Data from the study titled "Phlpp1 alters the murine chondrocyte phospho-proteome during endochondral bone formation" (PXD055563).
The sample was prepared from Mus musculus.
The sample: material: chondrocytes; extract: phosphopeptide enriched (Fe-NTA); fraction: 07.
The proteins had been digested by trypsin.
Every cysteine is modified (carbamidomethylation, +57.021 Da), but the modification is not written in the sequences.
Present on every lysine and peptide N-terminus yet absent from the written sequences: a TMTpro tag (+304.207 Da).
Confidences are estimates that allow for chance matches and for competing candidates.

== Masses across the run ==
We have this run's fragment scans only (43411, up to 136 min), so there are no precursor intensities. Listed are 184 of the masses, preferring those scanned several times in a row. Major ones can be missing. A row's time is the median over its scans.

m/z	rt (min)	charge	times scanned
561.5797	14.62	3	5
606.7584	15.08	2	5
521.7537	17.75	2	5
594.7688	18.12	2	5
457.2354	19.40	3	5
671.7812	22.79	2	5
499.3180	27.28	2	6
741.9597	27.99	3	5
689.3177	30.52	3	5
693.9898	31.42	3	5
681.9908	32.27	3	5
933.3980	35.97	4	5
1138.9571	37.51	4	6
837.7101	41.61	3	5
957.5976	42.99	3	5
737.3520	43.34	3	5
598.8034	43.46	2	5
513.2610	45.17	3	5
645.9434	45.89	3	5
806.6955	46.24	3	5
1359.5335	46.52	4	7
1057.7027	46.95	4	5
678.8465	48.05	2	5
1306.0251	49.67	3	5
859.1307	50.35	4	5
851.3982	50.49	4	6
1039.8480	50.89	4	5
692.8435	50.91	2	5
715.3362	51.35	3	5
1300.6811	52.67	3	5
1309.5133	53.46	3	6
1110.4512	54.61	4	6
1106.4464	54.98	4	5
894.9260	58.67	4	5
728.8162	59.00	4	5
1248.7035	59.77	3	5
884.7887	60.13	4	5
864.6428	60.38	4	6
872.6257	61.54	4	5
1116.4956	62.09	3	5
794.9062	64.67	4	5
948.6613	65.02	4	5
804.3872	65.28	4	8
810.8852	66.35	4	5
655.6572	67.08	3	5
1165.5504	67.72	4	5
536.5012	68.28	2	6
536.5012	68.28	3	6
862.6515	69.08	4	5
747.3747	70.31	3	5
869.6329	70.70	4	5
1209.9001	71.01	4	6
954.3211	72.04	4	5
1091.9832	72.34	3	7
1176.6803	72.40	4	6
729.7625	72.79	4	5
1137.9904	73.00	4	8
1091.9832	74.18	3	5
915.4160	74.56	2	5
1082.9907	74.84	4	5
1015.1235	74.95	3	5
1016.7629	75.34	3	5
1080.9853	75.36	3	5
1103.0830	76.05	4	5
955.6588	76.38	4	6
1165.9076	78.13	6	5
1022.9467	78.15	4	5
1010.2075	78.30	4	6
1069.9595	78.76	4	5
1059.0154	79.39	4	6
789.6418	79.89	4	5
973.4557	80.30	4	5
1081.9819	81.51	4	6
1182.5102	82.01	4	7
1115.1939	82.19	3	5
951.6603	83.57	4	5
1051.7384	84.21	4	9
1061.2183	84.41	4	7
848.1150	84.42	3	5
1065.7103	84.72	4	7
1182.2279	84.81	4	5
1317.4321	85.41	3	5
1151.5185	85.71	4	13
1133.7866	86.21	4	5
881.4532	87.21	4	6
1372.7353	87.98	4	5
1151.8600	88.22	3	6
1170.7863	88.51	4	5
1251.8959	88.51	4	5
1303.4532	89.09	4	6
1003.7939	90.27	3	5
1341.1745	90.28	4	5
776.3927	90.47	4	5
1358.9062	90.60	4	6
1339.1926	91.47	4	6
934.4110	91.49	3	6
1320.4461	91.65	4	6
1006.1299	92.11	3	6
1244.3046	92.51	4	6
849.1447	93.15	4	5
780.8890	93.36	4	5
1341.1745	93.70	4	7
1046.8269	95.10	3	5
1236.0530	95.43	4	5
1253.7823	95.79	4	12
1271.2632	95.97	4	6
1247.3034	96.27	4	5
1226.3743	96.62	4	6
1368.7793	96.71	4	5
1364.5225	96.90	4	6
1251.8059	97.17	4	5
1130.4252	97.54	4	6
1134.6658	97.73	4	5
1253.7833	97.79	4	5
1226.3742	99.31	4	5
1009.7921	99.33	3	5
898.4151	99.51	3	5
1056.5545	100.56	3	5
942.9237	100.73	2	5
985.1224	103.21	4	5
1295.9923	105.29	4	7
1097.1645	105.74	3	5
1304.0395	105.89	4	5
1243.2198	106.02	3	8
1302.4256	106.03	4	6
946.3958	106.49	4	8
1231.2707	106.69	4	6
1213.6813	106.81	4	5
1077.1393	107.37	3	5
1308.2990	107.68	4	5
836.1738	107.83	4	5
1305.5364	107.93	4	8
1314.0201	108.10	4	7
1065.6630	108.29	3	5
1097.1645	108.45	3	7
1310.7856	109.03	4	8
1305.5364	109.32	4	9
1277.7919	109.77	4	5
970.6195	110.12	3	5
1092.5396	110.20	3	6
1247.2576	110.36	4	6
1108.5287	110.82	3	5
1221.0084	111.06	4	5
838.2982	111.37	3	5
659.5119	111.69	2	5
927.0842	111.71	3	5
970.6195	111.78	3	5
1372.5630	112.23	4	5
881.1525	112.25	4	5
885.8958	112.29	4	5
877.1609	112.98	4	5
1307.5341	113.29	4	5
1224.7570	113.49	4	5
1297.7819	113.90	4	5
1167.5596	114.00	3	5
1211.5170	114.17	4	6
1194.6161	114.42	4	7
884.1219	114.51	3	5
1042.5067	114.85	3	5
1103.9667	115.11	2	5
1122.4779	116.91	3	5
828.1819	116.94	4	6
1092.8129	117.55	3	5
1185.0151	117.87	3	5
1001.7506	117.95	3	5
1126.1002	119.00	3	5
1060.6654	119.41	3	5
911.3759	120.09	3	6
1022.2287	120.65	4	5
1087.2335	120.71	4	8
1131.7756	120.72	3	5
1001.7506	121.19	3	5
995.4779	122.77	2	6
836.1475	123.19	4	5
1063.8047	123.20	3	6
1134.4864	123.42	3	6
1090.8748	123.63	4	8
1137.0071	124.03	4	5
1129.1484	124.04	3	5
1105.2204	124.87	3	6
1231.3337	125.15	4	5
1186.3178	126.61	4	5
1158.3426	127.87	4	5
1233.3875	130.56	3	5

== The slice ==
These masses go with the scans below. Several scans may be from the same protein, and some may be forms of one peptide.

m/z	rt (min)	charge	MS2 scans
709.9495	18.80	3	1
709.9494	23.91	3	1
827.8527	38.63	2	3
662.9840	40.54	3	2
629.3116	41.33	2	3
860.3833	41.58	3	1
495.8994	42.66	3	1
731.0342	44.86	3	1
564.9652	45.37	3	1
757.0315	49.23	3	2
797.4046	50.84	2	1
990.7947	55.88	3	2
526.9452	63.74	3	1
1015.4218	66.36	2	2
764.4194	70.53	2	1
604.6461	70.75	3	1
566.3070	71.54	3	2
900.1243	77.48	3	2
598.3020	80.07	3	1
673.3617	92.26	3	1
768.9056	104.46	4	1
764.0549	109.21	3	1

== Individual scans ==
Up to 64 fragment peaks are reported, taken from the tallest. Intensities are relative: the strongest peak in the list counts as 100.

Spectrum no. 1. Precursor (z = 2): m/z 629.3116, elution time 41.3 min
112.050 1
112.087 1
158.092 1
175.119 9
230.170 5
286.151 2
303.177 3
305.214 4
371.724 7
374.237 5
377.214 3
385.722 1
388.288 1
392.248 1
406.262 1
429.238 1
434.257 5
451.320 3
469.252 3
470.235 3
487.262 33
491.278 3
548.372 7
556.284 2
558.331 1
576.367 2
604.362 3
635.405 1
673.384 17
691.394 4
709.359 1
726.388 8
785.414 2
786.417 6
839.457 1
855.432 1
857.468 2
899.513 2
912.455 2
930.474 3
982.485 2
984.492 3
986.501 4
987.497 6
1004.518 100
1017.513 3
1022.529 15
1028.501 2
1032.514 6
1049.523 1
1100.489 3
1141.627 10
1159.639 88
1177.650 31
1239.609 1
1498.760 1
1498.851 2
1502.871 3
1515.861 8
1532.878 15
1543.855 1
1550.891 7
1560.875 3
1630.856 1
Peak identities: 112.087 imm(R-NH3) | 158.092 y1-NH3 | 175.119 y1 | 286.151 y2-NH3 | 303.177 y2 | 305.214 cleaved tag | 406.262 a1 | 434.257 b1 | 469.252 y4-H2O | 470.235 y4-NH3 | 487.262 y4 | 491.278 b2 | 556.284 y5-H3PO4 | 576.367 a3 | 604.362 b3 | 673.384 b4-H3PO4 | 726.388 y7-H3PO4 | 857.468 b6-H3PO4
Top hit: EGLS(ph)PSQR
Confidence: confident, 99%
Source protein: TCF3 fusion partner homolog (Tfpt, Q3U1J1)

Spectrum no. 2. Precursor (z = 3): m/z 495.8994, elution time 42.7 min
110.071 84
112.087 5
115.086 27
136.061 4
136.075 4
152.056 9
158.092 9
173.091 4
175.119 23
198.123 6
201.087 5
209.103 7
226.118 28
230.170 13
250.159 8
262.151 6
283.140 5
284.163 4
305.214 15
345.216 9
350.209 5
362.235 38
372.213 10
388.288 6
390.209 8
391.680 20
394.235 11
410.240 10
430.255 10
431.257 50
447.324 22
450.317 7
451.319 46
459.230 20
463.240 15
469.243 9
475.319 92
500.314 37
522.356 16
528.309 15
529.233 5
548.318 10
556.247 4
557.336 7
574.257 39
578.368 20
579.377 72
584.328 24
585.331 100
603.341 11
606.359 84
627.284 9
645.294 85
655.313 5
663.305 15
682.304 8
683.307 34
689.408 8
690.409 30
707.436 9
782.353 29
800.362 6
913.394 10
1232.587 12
Peak identities: 110.071 imm(H) | 112.087 imm(R-NH3) | 158.092 y1-NH3 | 175.119 y1 | 209.103 internal HA | 262.151 y2 | 305.214 cleaved tag | 362.235 b1 | 372.213 b4^2+ | 390.209 y3 | 391.680 y7-H3PO4^2+ | 447.324 a2 | 459.230 y4-H3PO4 | 463.240 precursor-H3PO4^3+ | 475.319 b2 | 574.257 y5-H3PO4 | 578.368 a3 | 606.359 b3 | 645.294 y6-H3PO4 | 782.353 y7-H3PO4 | 913.394 y8-H3PO4
Top hit: GLMHADS(ph)QSR
Confidence: confident, 99%
Source protein: Tyrosine-protein phosphatase non-receptor type 14 (Ptpn14, Q62130)

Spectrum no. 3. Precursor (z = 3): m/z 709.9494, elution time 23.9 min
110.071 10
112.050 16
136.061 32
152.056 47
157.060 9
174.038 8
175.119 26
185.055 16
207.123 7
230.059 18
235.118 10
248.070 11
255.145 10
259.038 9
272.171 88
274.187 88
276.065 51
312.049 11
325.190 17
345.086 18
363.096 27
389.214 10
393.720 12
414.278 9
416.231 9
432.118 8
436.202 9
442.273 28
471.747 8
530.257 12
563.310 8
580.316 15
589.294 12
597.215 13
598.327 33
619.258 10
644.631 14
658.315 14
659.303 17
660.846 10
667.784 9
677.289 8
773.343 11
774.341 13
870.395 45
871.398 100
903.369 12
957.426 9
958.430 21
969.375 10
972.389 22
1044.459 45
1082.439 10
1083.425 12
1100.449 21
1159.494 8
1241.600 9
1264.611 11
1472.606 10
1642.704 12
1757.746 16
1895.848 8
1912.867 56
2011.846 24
Peak identities: 110.071 imm(H) | 175.119 y1 | 255.145 y2-NH3 | 272.171 y2 | 414.278 a1 | 442.273 b1 | 530.257 y4 | 598.327 b3-H3PO4 | 619.258 y10-H3PO4^2+ | 659.303 y5 | 667.784 y11-H3PO4^2+ | 677.289 precursor-H3PO4^3+ | 903.369 y7 | 972.389 y8-H3PO4 | 1100.449 y9-H3PO4
Top hit: HSS(ph)PHQS(ph)EDEEEPR
Confidence: leaning, 80%
Could also be: HS(ph)SPHQS(ph)EDEEEPR, doubtful, 20%
Same sequence; the site is what is uncertain.
Source protein: Glycogen [starch] synthase, muscle (Gys1, Q9Z1E4)

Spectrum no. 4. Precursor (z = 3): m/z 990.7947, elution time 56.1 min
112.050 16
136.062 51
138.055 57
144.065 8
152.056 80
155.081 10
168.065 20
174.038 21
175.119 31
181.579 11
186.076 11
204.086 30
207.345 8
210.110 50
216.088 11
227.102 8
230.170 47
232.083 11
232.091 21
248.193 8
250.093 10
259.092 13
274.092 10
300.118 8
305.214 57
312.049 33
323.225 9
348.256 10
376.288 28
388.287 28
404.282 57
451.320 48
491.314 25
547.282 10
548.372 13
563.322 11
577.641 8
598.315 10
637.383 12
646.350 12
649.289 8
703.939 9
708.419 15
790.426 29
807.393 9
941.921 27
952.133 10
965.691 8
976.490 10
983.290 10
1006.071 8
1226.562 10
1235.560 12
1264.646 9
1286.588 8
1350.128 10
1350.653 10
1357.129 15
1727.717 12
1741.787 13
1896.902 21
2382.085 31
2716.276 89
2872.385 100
Peak identities: 300.118 internal PSD | 305.214 cleaved tag | 376.288 a1 | 404.282 b1 | 451.320 y1 | 491.314 b2 | 598.315 y8^2+ | 637.383 y3 | 708.419 y4 | 790.426 b5 | 976.490 b7 | 1264.646 y9-H3PO4 | 1896.902 y15-H3PO4 | 2382.085 y20-H3PO4
Top hit: VSPSDADSTVSEES(ph)SERDAGEK
Confidence: tentative, 50%
Could also be: VSPSDADS(ph)TVSEESSERDAGEK, doubtful, 20%; VSPSDADSTVSEESS(ph)ERDAGEK, doubtful, 10%; VSPSDADST(ph)VSEESSERDAGEK, doubtful, 10%; something unlisted, doubtful, 10%
Same sequence; the site is what is uncertain.
Source protein: UPF0606 protein KIAA1549 (Kiaa1549, Q68FD9)

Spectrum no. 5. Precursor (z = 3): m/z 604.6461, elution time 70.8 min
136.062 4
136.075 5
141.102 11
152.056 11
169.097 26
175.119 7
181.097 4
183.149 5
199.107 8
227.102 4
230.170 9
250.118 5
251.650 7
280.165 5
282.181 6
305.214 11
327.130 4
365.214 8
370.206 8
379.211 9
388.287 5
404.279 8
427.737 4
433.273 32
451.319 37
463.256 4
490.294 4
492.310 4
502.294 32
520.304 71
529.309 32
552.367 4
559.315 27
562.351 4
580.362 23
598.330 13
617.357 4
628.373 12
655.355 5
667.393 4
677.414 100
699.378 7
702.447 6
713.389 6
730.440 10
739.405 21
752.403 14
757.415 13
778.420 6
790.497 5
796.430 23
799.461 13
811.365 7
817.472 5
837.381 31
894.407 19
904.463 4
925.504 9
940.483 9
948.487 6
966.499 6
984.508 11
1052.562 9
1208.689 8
Peak identities: 175.119 y1 | 305.214 cleaved tag | 433.273 b1 | 492.310 a2 | 502.294 b2-H2O | 520.304 b2 | 529.309 y5 | 598.330 y6-H3PO4 | 617.357 b3 | 699.378 y7-H3PO4 | 702.447 a4 | 730.440 b4 | 796.430 y8-H3PO4 | 799.461 b5-H2O | 817.472 b5 | 894.407 y8 | 984.508 y10-H3PO4
Top hit: QSPISTPTS(ph)PGSLR
Confidence: confident, 98%
Source protein: Neuronal migration protein doublecortin (Dcx, O88809)

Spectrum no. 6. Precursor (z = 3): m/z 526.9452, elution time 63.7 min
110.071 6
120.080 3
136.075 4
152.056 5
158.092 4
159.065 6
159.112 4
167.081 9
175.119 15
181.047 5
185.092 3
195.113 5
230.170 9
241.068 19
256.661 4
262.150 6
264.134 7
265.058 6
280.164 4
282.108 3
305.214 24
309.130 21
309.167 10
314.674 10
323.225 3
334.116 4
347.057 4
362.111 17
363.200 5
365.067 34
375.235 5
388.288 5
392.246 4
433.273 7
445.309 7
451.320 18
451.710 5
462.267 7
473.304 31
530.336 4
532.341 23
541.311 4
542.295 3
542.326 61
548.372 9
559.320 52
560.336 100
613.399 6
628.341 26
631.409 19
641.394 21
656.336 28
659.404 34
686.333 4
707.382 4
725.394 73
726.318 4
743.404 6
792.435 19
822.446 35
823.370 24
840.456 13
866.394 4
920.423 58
Peak identities: 158.092 y1-NH3 | 167.081 internal PS-H2O | 175.119 y1 | 185.092 internal PS | 195.113 internal PP | 262.150 y2 | 265.058 internal PS(ph) | 280.164 y5^2+ | 305.214 cleaved tag | 314.674 y6-H3PO4^2+ | 362.111 internal PPS(ph) | 363.200 y7-H3PO4^2+ | 375.235 y3 | 445.309 a2 | 451.710 y8-H2O^2+ | 462.267 y4 | 473.304 b2 | 532.341 a3 | 541.311 y5-H2O | 542.295 y5-NH3 | 542.326 b3-H2O | 559.320 y5 | 560.336 b3 | 628.341 y6-H3PO4 | 631.409 a4 | 641.394 b4-H2O | 659.404 b4 | 725.394 y7-H3PO4 | 726.318 y6 | 822.446 y8-H3PO4 | 823.370 y7 | 920.423 y8
Top hit: PASVPPS(ph)PSLSR
Confidence: confident, 99%
Source protein: Glycogen [starch] synthase, muscle (Gys1, Q9Z1E4)

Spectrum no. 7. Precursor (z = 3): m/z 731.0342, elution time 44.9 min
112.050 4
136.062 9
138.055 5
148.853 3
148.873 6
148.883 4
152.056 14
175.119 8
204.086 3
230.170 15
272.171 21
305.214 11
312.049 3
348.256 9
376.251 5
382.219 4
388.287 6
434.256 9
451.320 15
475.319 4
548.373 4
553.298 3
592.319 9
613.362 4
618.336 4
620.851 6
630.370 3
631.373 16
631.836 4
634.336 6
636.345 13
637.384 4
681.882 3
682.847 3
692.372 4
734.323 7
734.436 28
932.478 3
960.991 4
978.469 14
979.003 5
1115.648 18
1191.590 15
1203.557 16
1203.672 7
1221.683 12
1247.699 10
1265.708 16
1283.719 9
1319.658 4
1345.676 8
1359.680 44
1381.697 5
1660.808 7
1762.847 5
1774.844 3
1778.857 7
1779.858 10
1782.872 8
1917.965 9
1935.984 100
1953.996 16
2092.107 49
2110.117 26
Peak identities: 305.214 cleaved tag | 434.256 b1 | 451.320 y1 | 634.336 b3 | 637.384 y3 | 734.436 y4 | 978.469 b6 | 1115.648 y8-H3PO4 | 1191.590 b8 | 1359.680 b10-H3PO4
Top hit: EAETQDGRVS(ph)PGEK
Confidence: confident, 99%
Source protein: Periaxin (Prx, O55103)

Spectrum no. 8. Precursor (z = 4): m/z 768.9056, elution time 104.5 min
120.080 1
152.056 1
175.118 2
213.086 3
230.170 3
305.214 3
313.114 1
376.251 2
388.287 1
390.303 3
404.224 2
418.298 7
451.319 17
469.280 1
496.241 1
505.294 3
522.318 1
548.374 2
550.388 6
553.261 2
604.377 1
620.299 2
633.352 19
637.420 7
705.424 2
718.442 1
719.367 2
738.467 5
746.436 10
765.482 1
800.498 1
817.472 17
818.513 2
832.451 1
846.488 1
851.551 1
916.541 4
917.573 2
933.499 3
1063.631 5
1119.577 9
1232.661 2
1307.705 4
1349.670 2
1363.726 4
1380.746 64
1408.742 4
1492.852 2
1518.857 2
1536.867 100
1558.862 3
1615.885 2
Peak identities: 305.214 cleaved tag | 376.251 b1 | 451.319 y1 | 505.294 b2 | 550.388 y2 | 633.352 b3 | 637.420 y3 | 718.442 a4 | 738.467 y4 | 746.436 b4 | 817.472 b5 | 851.551 y5 | 916.541 b6 | 1063.631 y7 | 1558.862 y12-H3PO4 | 1615.885 y13-H3PO4
Top hit: AEQLAVN(deam)GASLGPSIS(ph)EPDLTSVK
Confidence: fairly confident, 90%
Source protein: Tyrosine-protein phosphatase non-receptor type 14 (Ptpn14, Q62130)

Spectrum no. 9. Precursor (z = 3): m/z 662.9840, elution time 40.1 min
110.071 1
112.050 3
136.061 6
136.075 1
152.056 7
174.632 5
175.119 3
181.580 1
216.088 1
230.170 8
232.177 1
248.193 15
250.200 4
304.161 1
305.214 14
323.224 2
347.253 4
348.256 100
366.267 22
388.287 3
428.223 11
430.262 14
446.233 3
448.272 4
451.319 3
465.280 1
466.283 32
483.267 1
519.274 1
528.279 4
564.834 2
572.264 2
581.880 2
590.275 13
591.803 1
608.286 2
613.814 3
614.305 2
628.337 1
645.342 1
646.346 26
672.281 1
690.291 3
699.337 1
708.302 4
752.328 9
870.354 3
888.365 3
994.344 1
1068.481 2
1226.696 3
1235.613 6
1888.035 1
Peak identities: no assignments
Top hit: not identified

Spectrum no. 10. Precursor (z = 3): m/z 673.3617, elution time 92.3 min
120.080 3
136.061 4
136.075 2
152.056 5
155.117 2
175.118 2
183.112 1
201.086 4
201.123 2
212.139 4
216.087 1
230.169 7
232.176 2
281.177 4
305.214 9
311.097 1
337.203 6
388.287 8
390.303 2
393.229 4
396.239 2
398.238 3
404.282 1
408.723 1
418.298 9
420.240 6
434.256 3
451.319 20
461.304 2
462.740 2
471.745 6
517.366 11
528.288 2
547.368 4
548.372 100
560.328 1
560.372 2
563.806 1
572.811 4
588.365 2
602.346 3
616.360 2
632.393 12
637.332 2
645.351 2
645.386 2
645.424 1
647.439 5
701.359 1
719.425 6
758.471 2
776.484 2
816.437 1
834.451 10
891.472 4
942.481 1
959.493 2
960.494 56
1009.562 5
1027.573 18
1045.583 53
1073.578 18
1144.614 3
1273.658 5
Peak identities: 201.086 internal AE | 305.214 cleaved tag | 390.303 a1 | 418.298 b1 | 451.319 y1 | 517.366 b2 | 548.372 y2 | 632.393 b3 | 647.439 y3 | 719.425 b4 | 758.471 y4-H2O | 776.484 y4 | 816.437 b5-H2O | 834.451 b5 | 891.472 b6 | 960.494 b7-H3PO4 | 1073.578 b8-H3PO4 | 1144.614 b9-H3PO4 | 1273.658 b10-H3PO4
Top hit: LVDSDGS(ph)LAEVPK
Confidence: confident, 99%
Source protein: Metalloreductase STEAP3 (Steap3, Q8CI59)

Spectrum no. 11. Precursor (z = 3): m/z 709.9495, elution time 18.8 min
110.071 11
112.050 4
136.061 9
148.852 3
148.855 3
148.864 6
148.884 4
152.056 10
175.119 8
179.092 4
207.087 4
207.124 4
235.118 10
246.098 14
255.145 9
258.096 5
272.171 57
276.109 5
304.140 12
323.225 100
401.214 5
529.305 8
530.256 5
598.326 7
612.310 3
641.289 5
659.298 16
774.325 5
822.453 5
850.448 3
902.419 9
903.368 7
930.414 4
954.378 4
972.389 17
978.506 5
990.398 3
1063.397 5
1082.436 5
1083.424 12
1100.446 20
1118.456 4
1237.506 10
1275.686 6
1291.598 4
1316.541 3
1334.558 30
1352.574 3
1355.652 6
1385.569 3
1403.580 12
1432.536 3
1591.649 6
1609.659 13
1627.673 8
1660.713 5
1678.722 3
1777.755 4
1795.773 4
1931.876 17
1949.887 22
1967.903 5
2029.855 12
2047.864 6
Peak identities: 110.071 imm(H) | 175.119 y1 | 255.145 y2-NH3 | 272.171 y2 | 401.214 y3 | 529.305 b2 | 530.256 y4 | 598.326 b3-H3PO4 | 641.289 y5-H2O | 659.298 y5 | 774.325 y6 | 902.419 a5 | 903.368 y7 | 930.414 b5 | 972.389 y8-H3PO4 | 1100.446 y9-H3PO4 | 1237.506 y10-H3PO4 | 1334.558 y11-H3PO4 | 1432.536 y11
Top hit: HSS(ph)PHQS(ph)EDEEEPR
Confidence: confident, 98%
Source protein: Glycogen [starch] synthase, muscle (Gys1, Q9Z1E4)

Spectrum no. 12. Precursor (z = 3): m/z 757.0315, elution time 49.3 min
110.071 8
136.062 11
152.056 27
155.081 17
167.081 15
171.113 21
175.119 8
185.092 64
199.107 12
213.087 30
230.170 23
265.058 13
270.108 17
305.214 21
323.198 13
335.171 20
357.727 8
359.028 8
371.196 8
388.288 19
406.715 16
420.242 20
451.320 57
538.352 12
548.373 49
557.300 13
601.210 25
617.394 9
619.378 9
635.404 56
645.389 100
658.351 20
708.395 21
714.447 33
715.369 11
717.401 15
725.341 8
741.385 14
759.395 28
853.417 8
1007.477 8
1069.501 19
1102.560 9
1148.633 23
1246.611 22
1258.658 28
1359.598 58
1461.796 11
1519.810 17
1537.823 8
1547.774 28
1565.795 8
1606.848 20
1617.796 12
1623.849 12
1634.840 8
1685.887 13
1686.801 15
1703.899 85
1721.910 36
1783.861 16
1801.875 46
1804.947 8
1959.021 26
Peak identities: 110.071 imm(H) | 305.214 cleaved tag | 357.727 y4-H3PO4^2+ | 371.196 b4-H2O^2+ | 406.715 y4^2+ | 420.242 b1 | 451.320 y1 | 548.373 y2 | 557.300 b2 | 617.394 y3-H3PO4 | 658.351 b3 | 714.447 y4-H3PO4 | 715.369 y3 | 741.385 b4-H2O | 759.395 b4
Top hit: DHTTPSENGDVPS(ph)PK
Confidence: fairly confident, 90%
Source protein: UPF0606 protein KIAA1549 (Kiaa1549, Q68FD9)

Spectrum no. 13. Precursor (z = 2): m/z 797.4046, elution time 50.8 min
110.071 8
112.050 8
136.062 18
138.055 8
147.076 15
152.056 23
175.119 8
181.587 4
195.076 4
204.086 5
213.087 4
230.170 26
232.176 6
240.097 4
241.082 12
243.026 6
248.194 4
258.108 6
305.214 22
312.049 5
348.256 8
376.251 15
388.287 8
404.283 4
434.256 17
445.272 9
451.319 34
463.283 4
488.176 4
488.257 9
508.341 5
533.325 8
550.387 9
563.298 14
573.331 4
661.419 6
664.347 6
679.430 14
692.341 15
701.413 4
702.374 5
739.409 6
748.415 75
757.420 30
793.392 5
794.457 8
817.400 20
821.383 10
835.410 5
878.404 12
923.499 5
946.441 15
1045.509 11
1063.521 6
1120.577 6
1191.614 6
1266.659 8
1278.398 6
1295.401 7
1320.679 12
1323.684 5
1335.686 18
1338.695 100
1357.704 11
Peak identities: 305.214 cleaved tag | 348.256 a1 | 376.251 b1 | 445.272 b2-H3PO4 | 451.319 y1 | 550.387 y2 | 573.331 b3-H3PO4 | 661.419 y3-H2O | 679.430 y3 | 702.374 b4-H3PO4 | 748.415 precursor-H3PO4^2+ | 794.457 y4 | 817.400 b5-H3PO4 | 923.499 y5 | 946.441 b6-H3PO4 | 1045.509 b7-H3PO4 | 1120.577 y7-H3PO4
Top hit: AS(ph)QEDEVK
Confidence: confident, 99%
Source protein: E3 ubiquitin-protein ligase BRE1A (Rnf20, Q5DTM8)

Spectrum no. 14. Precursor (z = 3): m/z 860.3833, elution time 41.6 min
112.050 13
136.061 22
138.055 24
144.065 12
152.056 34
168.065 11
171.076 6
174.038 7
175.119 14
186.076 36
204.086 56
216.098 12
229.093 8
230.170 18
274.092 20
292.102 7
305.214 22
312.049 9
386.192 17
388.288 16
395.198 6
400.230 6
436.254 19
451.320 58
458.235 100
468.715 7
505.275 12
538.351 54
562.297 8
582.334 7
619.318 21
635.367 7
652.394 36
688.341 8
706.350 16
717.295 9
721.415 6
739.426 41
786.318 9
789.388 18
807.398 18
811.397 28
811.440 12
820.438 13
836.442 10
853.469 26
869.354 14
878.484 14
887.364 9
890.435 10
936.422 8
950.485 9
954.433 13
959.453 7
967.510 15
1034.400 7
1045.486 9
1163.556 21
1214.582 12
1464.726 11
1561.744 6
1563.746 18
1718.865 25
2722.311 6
Peak identities: 229.093 internal GGN | 305.214 cleaved tag | 436.254 b1 | 451.320 y1 | 505.275 b2-H3PO4 | 538.351 y2 | 562.297 b3-H3PO4 | 619.318 b4-H3PO4 | 635.367 y3-NH3 | 652.394 y3 | 706.350 b5-H3PO4 | 717.295 b4 | 721.415 y4-H2O | 739.426 y4 | 786.318 b5-H2O | 807.398 b6-H3PO4 | 836.442 y5-NH3 | 853.469 y5 | 887.364 b6-H2O | 950.485 y6-NH3 | 954.433 b7-H3PO4 | 967.510 y6 | 1034.400 b7-H2O
Top hit: MS(ph)GGSTM(ox)SSGGGNTNNSNSK
Confidence: confident, 99%
Source protein: LIM domain-binding protein 1 (Ldb1, P70662)

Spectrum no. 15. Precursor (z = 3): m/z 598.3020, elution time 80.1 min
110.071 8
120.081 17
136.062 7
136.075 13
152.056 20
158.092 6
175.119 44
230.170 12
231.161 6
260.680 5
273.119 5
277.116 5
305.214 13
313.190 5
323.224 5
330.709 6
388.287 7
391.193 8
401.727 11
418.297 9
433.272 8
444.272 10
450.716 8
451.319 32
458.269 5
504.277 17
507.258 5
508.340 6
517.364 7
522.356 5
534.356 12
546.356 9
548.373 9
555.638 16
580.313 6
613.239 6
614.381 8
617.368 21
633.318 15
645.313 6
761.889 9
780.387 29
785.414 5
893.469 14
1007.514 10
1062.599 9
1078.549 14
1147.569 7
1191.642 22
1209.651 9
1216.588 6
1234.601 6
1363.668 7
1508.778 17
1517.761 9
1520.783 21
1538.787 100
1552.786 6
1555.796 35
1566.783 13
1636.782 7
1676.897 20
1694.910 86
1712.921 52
Peak identities: 120.081 imm(F) | 158.092 y1-NH3 | 175.119 y1 | 231.161 b1^2+ | 273.119 y2-NH3 | 305.214 cleaved tag | 391.193 y3 | 401.727 b5-H3PO4^2+ | 450.716 b5^2+ | 458.269 b6-H3PO4^2+ | 504.277 y4 | 507.258 b6^2+ | 617.368 b3-H3PO4 | 633.318 y5 | 645.313 b8^2+ | 780.387 y6 | 893.469 y7 | 1007.514 y8 | 1062.599 b7-H3PO4 | 1078.549 y9 | 1147.569 y10-H3PO4 | 1191.642 b8-H3PO4 | 1234.601 y11-H3PO4
Top hit: RSS(ph)ANLFEITDR
Confidence: fairly confident, 85%
Could also be: RS(ph)SANLFEITDR, doubtful, 15%
Same sequence; the site is what is uncertain.
Source protein: Transmembrane protein 104 (Tmem104, Q3TB48)

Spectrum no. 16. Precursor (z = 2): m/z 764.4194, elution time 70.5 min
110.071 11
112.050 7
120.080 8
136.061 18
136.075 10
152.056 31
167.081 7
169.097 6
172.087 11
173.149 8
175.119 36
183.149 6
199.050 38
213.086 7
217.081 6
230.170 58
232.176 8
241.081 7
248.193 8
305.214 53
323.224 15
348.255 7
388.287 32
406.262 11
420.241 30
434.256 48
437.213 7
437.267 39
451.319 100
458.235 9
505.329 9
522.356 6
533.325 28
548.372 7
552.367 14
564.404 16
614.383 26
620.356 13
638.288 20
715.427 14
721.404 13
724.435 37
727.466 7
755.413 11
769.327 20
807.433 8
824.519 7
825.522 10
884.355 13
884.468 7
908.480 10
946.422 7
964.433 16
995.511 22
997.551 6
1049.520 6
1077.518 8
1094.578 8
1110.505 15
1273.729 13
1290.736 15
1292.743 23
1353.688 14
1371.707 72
Peak identities: 136.075 imm(Y) | 305.214 cleaved tag | 406.262 a1 | 434.256 b1 | 451.319 y1 | 505.329 a2 | 533.325 b2 | 564.404 y2 | 620.356 b3 | 715.427 precursor-H3PO4^2+ | 721.404 b4 | 755.413 precursor-H2O^2+ | 807.433 y3 | 908.480 y4 | 946.422 b5-H2O | 964.433 b5 | 995.511 y5 | 1049.520 a6 | 1077.518 b6 | 1094.578 y6
Top hit: EVSTY(ph)IK
Confidence: confident, 99%
Source protein: Elongation factor 1-alpha 1 (Eef1a1, P10126)

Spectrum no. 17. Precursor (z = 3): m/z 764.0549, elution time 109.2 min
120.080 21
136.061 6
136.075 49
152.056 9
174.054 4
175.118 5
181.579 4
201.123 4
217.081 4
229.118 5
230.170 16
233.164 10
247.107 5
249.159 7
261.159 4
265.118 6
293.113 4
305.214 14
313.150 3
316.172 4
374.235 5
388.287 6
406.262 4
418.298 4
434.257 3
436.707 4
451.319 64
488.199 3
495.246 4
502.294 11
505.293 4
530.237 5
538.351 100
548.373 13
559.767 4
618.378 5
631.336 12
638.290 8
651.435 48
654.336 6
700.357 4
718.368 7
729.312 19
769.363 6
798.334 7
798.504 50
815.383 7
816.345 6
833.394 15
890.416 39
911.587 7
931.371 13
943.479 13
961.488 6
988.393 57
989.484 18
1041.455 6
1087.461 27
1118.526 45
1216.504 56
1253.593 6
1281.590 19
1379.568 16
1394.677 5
Peak identities: 120.080 imm(F) | 136.075 imm(Y) | 201.123 internal IS | 217.081 internal ES | 229.118 internal VE | 233.164 internal IF-CO | 261.159 internal IF | 265.118 internal EY-CO | 293.113 internal EY | 305.214 cleaved tag | 451.319 y1 | 502.294 b2-H3PO4 | 538.351 y2 | 631.336 b3-H3PO4 | 651.435 y3 | 718.368 b4-H3PO4 | 729.312 b3 | 798.334 b4-H2O | 798.504 y4 | 816.345 b4 | 833.394 b5-H3PO4 | 890.416 b6-H3PO4 | 911.587 y5 | 931.371 b5 | 988.393 b6 | 989.484 b7-H3PO4 | 1087.461 b7 | 1118.526 b8-H3PO4 | 1216.504 b8 | 1281.590 b9-H3PO4 | 1379.568 b9 | 1394.677 b10-H3PO4
Top hit: S(ph)QESDGVEYIFISK
Confidence: confident, 99%
Source protein: MAGUK p55 subfamily member 7 (Mpp7, Q8BVD5)

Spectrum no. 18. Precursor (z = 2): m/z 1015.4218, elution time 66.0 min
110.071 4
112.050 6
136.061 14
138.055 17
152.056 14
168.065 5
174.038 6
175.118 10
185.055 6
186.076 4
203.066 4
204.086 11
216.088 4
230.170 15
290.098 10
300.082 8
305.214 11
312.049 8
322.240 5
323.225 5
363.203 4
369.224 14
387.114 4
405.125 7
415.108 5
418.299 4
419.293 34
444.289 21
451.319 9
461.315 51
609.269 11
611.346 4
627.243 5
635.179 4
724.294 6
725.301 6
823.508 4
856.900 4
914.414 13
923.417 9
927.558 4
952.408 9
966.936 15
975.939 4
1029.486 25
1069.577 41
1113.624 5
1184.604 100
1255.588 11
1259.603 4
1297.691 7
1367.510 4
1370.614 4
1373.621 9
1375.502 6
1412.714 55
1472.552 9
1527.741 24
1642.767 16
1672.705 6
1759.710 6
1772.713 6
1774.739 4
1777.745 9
Peak identities: 203.066 y2-H3PO4 | 290.098 y3-H3PO4 | 305.214 cleaved tag | 363.203 internal PPPA | 405.125 y4-H3PO4 | 461.315 b1 | 609.269 internal PPPAMD | 627.243 internal PPAMDD | 635.179 y6-H3PO4 | 823.508 b5 | 1069.577 b7 | 1184.604 b8 | 1297.691 b9 | 1412.714 b10 | 1527.741 b11 | 1642.767 b12
Top hit: RPPPAMDDLDDDSDS(ph)
Confidence: leaning, 65%
Could also be: RPPPAMDDLDDDS(ph)DS, doubtful, 30%
Same sequence; the site is what is uncertain.
Source protein: Prostaglandin E synthase 3 like (Ptges3l, A2A4P5)

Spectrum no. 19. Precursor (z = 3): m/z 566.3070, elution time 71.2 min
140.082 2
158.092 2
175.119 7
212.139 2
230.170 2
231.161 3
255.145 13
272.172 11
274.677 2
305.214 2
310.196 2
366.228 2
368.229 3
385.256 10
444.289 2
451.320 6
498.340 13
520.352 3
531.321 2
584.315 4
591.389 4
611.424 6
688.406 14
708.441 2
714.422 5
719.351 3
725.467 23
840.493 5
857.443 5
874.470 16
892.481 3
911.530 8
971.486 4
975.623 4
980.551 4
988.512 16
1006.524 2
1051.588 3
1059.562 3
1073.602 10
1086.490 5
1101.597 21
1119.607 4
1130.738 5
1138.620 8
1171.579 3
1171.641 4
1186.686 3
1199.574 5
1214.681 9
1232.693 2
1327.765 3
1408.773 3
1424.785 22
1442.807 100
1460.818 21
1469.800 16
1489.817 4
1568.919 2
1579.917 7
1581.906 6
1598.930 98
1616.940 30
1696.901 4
Peak identities: 158.092 y1-NH3 | 175.119 y1 | 231.161 b1^2+ | 255.145 y2-NH3 | 272.172 y2 | 274.677 b2^2+ | 305.214 cleaved tag | 310.196 b3^2+ | 368.229 y3-NH3 | 385.256 y3 | 498.340 y4 | 520.352 a2 | 531.321 b2-NH3 | 591.389 a3 | 611.424 y5 | 688.406 b4-H3PO4 | 708.441 y6-NH3 | 725.467 y6 | 840.493 y7 | 874.470 b6-H3PO4 | 911.530 y8 | 980.551 y9-H3PO4 | 988.512 b7-H3PO4 | 1051.588 y10-H3PO4 | 1086.490 b7 | 1101.597 b8-H3PO4 | 1138.620 y11-H3PO4 | 1171.579 a8 | 1199.574 b8 | 1214.681 b9-H3PO4 | 1327.765 b10-H3PO4 | 1696.901 precursor
Top hit: RSAS(ph)ADNLILPR
Confidence: confident, 99%
Source protein: Cyclin-Y (Ccny, Q8BGU5)

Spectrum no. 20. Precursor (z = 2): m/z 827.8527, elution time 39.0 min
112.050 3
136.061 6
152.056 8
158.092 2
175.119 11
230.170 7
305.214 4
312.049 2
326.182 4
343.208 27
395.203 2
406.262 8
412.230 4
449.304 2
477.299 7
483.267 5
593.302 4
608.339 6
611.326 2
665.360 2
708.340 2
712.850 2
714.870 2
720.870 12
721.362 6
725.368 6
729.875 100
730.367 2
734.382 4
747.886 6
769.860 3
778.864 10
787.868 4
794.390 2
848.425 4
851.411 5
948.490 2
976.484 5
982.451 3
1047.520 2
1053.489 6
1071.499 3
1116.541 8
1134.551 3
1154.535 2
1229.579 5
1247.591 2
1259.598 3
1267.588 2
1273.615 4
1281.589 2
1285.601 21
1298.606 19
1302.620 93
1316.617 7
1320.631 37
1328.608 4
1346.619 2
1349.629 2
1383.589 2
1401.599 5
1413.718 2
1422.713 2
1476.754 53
Peak identities: 158.092 y1-NH3 | 175.119 y1 | 305.214 cleaved tag | 326.182 y3-NH3 | 343.208 y3 | 406.262 b1 | 412.230 y4-H3PO4 | 449.304 a2 | 477.299 b2 | 483.267 y5-H3PO4 | 608.339 b3 | 611.326 y6-H3PO4 | 665.360 b4 | 725.368 y7-H3PO4 | 734.382 b5-H3PO4 | 778.864 precursor-H3PO4^2+ | 848.425 b6-H3PO4 | 976.484 b7-H3PO4 | 1047.520 b8-H3PO4
Top hit: TAMGS(ph)NQAS(ph)PAR
Confidence: confident, 99%
Source protein: Protein Niban 1 (Niban1, Q3UW53)

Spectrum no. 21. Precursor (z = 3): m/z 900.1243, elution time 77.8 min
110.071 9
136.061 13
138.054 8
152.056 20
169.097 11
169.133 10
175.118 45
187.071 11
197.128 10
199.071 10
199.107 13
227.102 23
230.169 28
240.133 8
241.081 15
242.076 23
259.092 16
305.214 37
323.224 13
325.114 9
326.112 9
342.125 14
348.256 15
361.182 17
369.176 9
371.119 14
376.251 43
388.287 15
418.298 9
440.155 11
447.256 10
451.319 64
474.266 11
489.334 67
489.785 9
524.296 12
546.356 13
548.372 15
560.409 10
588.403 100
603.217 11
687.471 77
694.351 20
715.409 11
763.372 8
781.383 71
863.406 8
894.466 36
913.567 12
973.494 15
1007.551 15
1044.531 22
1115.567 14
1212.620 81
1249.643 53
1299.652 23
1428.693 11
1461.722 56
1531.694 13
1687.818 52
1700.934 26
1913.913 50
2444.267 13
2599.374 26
Peak identities: 169.133 internal VP-CO | 197.128 internal VP | 199.107 internal PE-CO | 227.102 internal PE | 305.214 cleaved tag | 348.256 a1 | 376.251 b1 | 451.319 y1 | 489.334 b2 | 489.785 y5^2+ | 524.296 y6-H3PO4^2+ | 560.409 a3 | 588.403 b3 | 687.471 b4 | 913.567 b6 | 1249.643 y8-H3PO4 | 1461.722 y10-H3PO4 | 1687.818 y12-H3PO4 | 1913.913 y14-H3PO4
Top hit: ALVVPEPEPDSDS(ph)NQERK
Confidence: fairly confident, 95%
Source protein: E3 ubiquitin-protein ligase BRE1A (Rnf20, Q5DTM8)

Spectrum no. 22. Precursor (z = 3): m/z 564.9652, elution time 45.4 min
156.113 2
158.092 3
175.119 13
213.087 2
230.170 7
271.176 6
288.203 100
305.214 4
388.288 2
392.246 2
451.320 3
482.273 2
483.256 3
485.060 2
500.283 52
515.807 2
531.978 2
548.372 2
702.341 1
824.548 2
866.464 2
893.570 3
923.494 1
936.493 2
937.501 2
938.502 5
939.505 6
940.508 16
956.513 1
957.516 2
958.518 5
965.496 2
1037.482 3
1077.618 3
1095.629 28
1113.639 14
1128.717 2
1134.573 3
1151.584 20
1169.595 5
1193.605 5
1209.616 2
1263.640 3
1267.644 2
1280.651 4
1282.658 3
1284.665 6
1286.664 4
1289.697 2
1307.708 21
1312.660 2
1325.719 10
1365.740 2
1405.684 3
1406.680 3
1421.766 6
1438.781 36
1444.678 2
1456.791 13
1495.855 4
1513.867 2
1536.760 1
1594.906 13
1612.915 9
Peak identities: 158.092 y1-NH3 | 175.119 y1 | 213.087 internal DP | 271.176 y2-NH3 | 288.203 y2 | 305.214 cleaved tag | 392.246 b1 | 482.273 y4-H2O | 483.256 y4-NH3 | 500.283 y4 | 702.341 y6 | 824.548 b2 | 893.570 b3-H3PO4 | 1095.629 b5-H3PO4 | 1193.605 b5 | 1307.708 b7-H3PO4 | 1405.684 b7 | 1406.680 b7 13C
Top hit: SKS(ph)SDPDLR
Confidence: fairly confident, 95%
Source protein: Zinc finger, C3H1-type containing (Zfc3h1, B2RT41)

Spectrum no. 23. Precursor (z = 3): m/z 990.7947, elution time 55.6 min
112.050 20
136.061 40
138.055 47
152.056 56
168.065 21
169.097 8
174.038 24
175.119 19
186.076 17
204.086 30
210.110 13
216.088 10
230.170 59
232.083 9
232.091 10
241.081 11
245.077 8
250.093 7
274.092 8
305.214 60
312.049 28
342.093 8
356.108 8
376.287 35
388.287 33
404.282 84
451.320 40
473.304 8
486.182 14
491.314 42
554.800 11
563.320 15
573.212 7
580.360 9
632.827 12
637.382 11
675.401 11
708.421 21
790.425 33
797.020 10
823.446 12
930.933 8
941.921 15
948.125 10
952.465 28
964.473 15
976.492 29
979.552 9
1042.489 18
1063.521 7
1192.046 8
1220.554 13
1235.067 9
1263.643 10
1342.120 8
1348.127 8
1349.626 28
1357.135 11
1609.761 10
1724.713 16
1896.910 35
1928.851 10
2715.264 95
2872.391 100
Peak identities: 305.214 cleaved tag | 376.287 a1 | 404.282 b1 | 451.320 y1 | 473.304 b2-H2O | 486.182 internal PSDAD | 491.314 b2 | 554.800 y7^2+ | 573.212 internal PSDADS | 580.360 y2 | 632.827 y9-H3PO4^2+ | 637.382 y3 | 675.401 b4 | 708.421 y4 | 790.425 b5 | 823.446 y5 | 976.492 b7 | 979.552 y6 | 1063.521 b8 | 1235.067 y21-H3PO4^2+ | 1263.643 b10 | 1609.761 y12-H3PO4 | 1896.910 y15-H3PO4
Top hit: VSPSDADSTVSEESS(ph)ERDAGEK
Confidence: leaning, 65%
Could also be: VSPSDADSTVSEES(ph)SERDAGEK, doubtful, 35%
Same sequence; the site is what is uncertain.
Source protein: UPF0606 protein KIAA1549 (Kiaa1549, Q68FD9)

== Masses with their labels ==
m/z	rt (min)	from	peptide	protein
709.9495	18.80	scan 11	HSS(ph)PHQS(ph)EDEEEPR	Gys1
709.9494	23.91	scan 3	HSS(ph)PHQS(ph)EDEEEPR (site uncertain)	Gys1
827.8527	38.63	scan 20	TAMGS(ph)NQAS(ph)PAR	Niban1
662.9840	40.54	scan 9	no label	-
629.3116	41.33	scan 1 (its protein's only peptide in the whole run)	EGLS(ph)PSQR	Tfpt (rests on one peptide)
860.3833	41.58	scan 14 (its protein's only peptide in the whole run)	MS(ph)GGSTM(ox)SSGGGNTNNSNSK	Ldb1 (rests on one peptide)
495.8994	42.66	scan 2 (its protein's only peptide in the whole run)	GLMHADS(ph)QSR	Ptpn14 (rests on one peptide)
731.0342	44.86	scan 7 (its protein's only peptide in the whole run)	EAETQDGRVS(ph)PGEK	Prx (rests on one peptide)
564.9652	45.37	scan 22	SKS(ph)SDPDLR	Zfc3h1
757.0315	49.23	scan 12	DHTTPSENGDVPS(ph)PK	Kiaa1549
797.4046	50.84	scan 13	AS(ph)QEDEVK	Rnf20
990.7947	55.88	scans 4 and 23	VSPSDADSTVSEESS(ph)ERDAGEK (site uncertain)	Kiaa1549
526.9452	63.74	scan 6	PASVPPS(ph)PSLSR	Gys1
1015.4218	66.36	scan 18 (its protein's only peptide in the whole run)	RPPPAMDDLDDDSDS(ph) (site uncertain)	Ptges3l (rests on one peptide)
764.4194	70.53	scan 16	EVSTY(ph)IK	Eef1a1
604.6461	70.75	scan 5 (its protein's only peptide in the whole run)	QSPISTPTS(ph)PGSLR	Dcx (rests on one peptide)
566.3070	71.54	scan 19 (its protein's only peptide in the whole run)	RSAS(ph)ADNLILPR	Ccny (rests on one peptide)
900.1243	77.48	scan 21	ALVVPEPEPDSDS(ph)NQERK	Rnf20
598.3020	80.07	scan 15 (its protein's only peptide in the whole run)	RSS(ph)ANLFEITDR (site uncertain)	Tmem104 (rests on one peptide)
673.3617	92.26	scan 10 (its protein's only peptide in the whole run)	LVDSDGS(ph)LAEVPK	Steap3 (rests on one peptide)
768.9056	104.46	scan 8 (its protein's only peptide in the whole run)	AEQLAVN(deam)GASLGPSIS(ph)EPDLTSVK	Ptpn14 (rests on one peptide)
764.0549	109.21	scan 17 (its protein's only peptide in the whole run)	S(ph)QESDGVEYIFISK	Mpp7 (rests on one peptide)

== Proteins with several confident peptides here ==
- Scans 2 and 8: 2 peptides of Tyrosine-protein phosphatase non-receptor type 14 (Ptpn14, Q62130). These scans cover residues 455-464 and 796-819 of its 1189 residues.
- Scans 3, 6 and 11: 2 peptides of Glycogen [starch] synthase, muscle (Gys1, Q9Z1E4). These scans cover residues 639-664 of its 738 residues.
- Scans 4, 12 and 23: 2 peptides of UPF0606 protein KIAA1549 (Kiaa1549, Q68FD9). These scans cover residues 1372-1386 and 1400-1421 of its 1940 residues.
- Scans 13 and 21: 2 peptides of E3 ubiquitin-protein ligase BRE1A (Rnf20, Q5DTM8). These scans cover residues 126-143 and 552-559 of its 973 residues.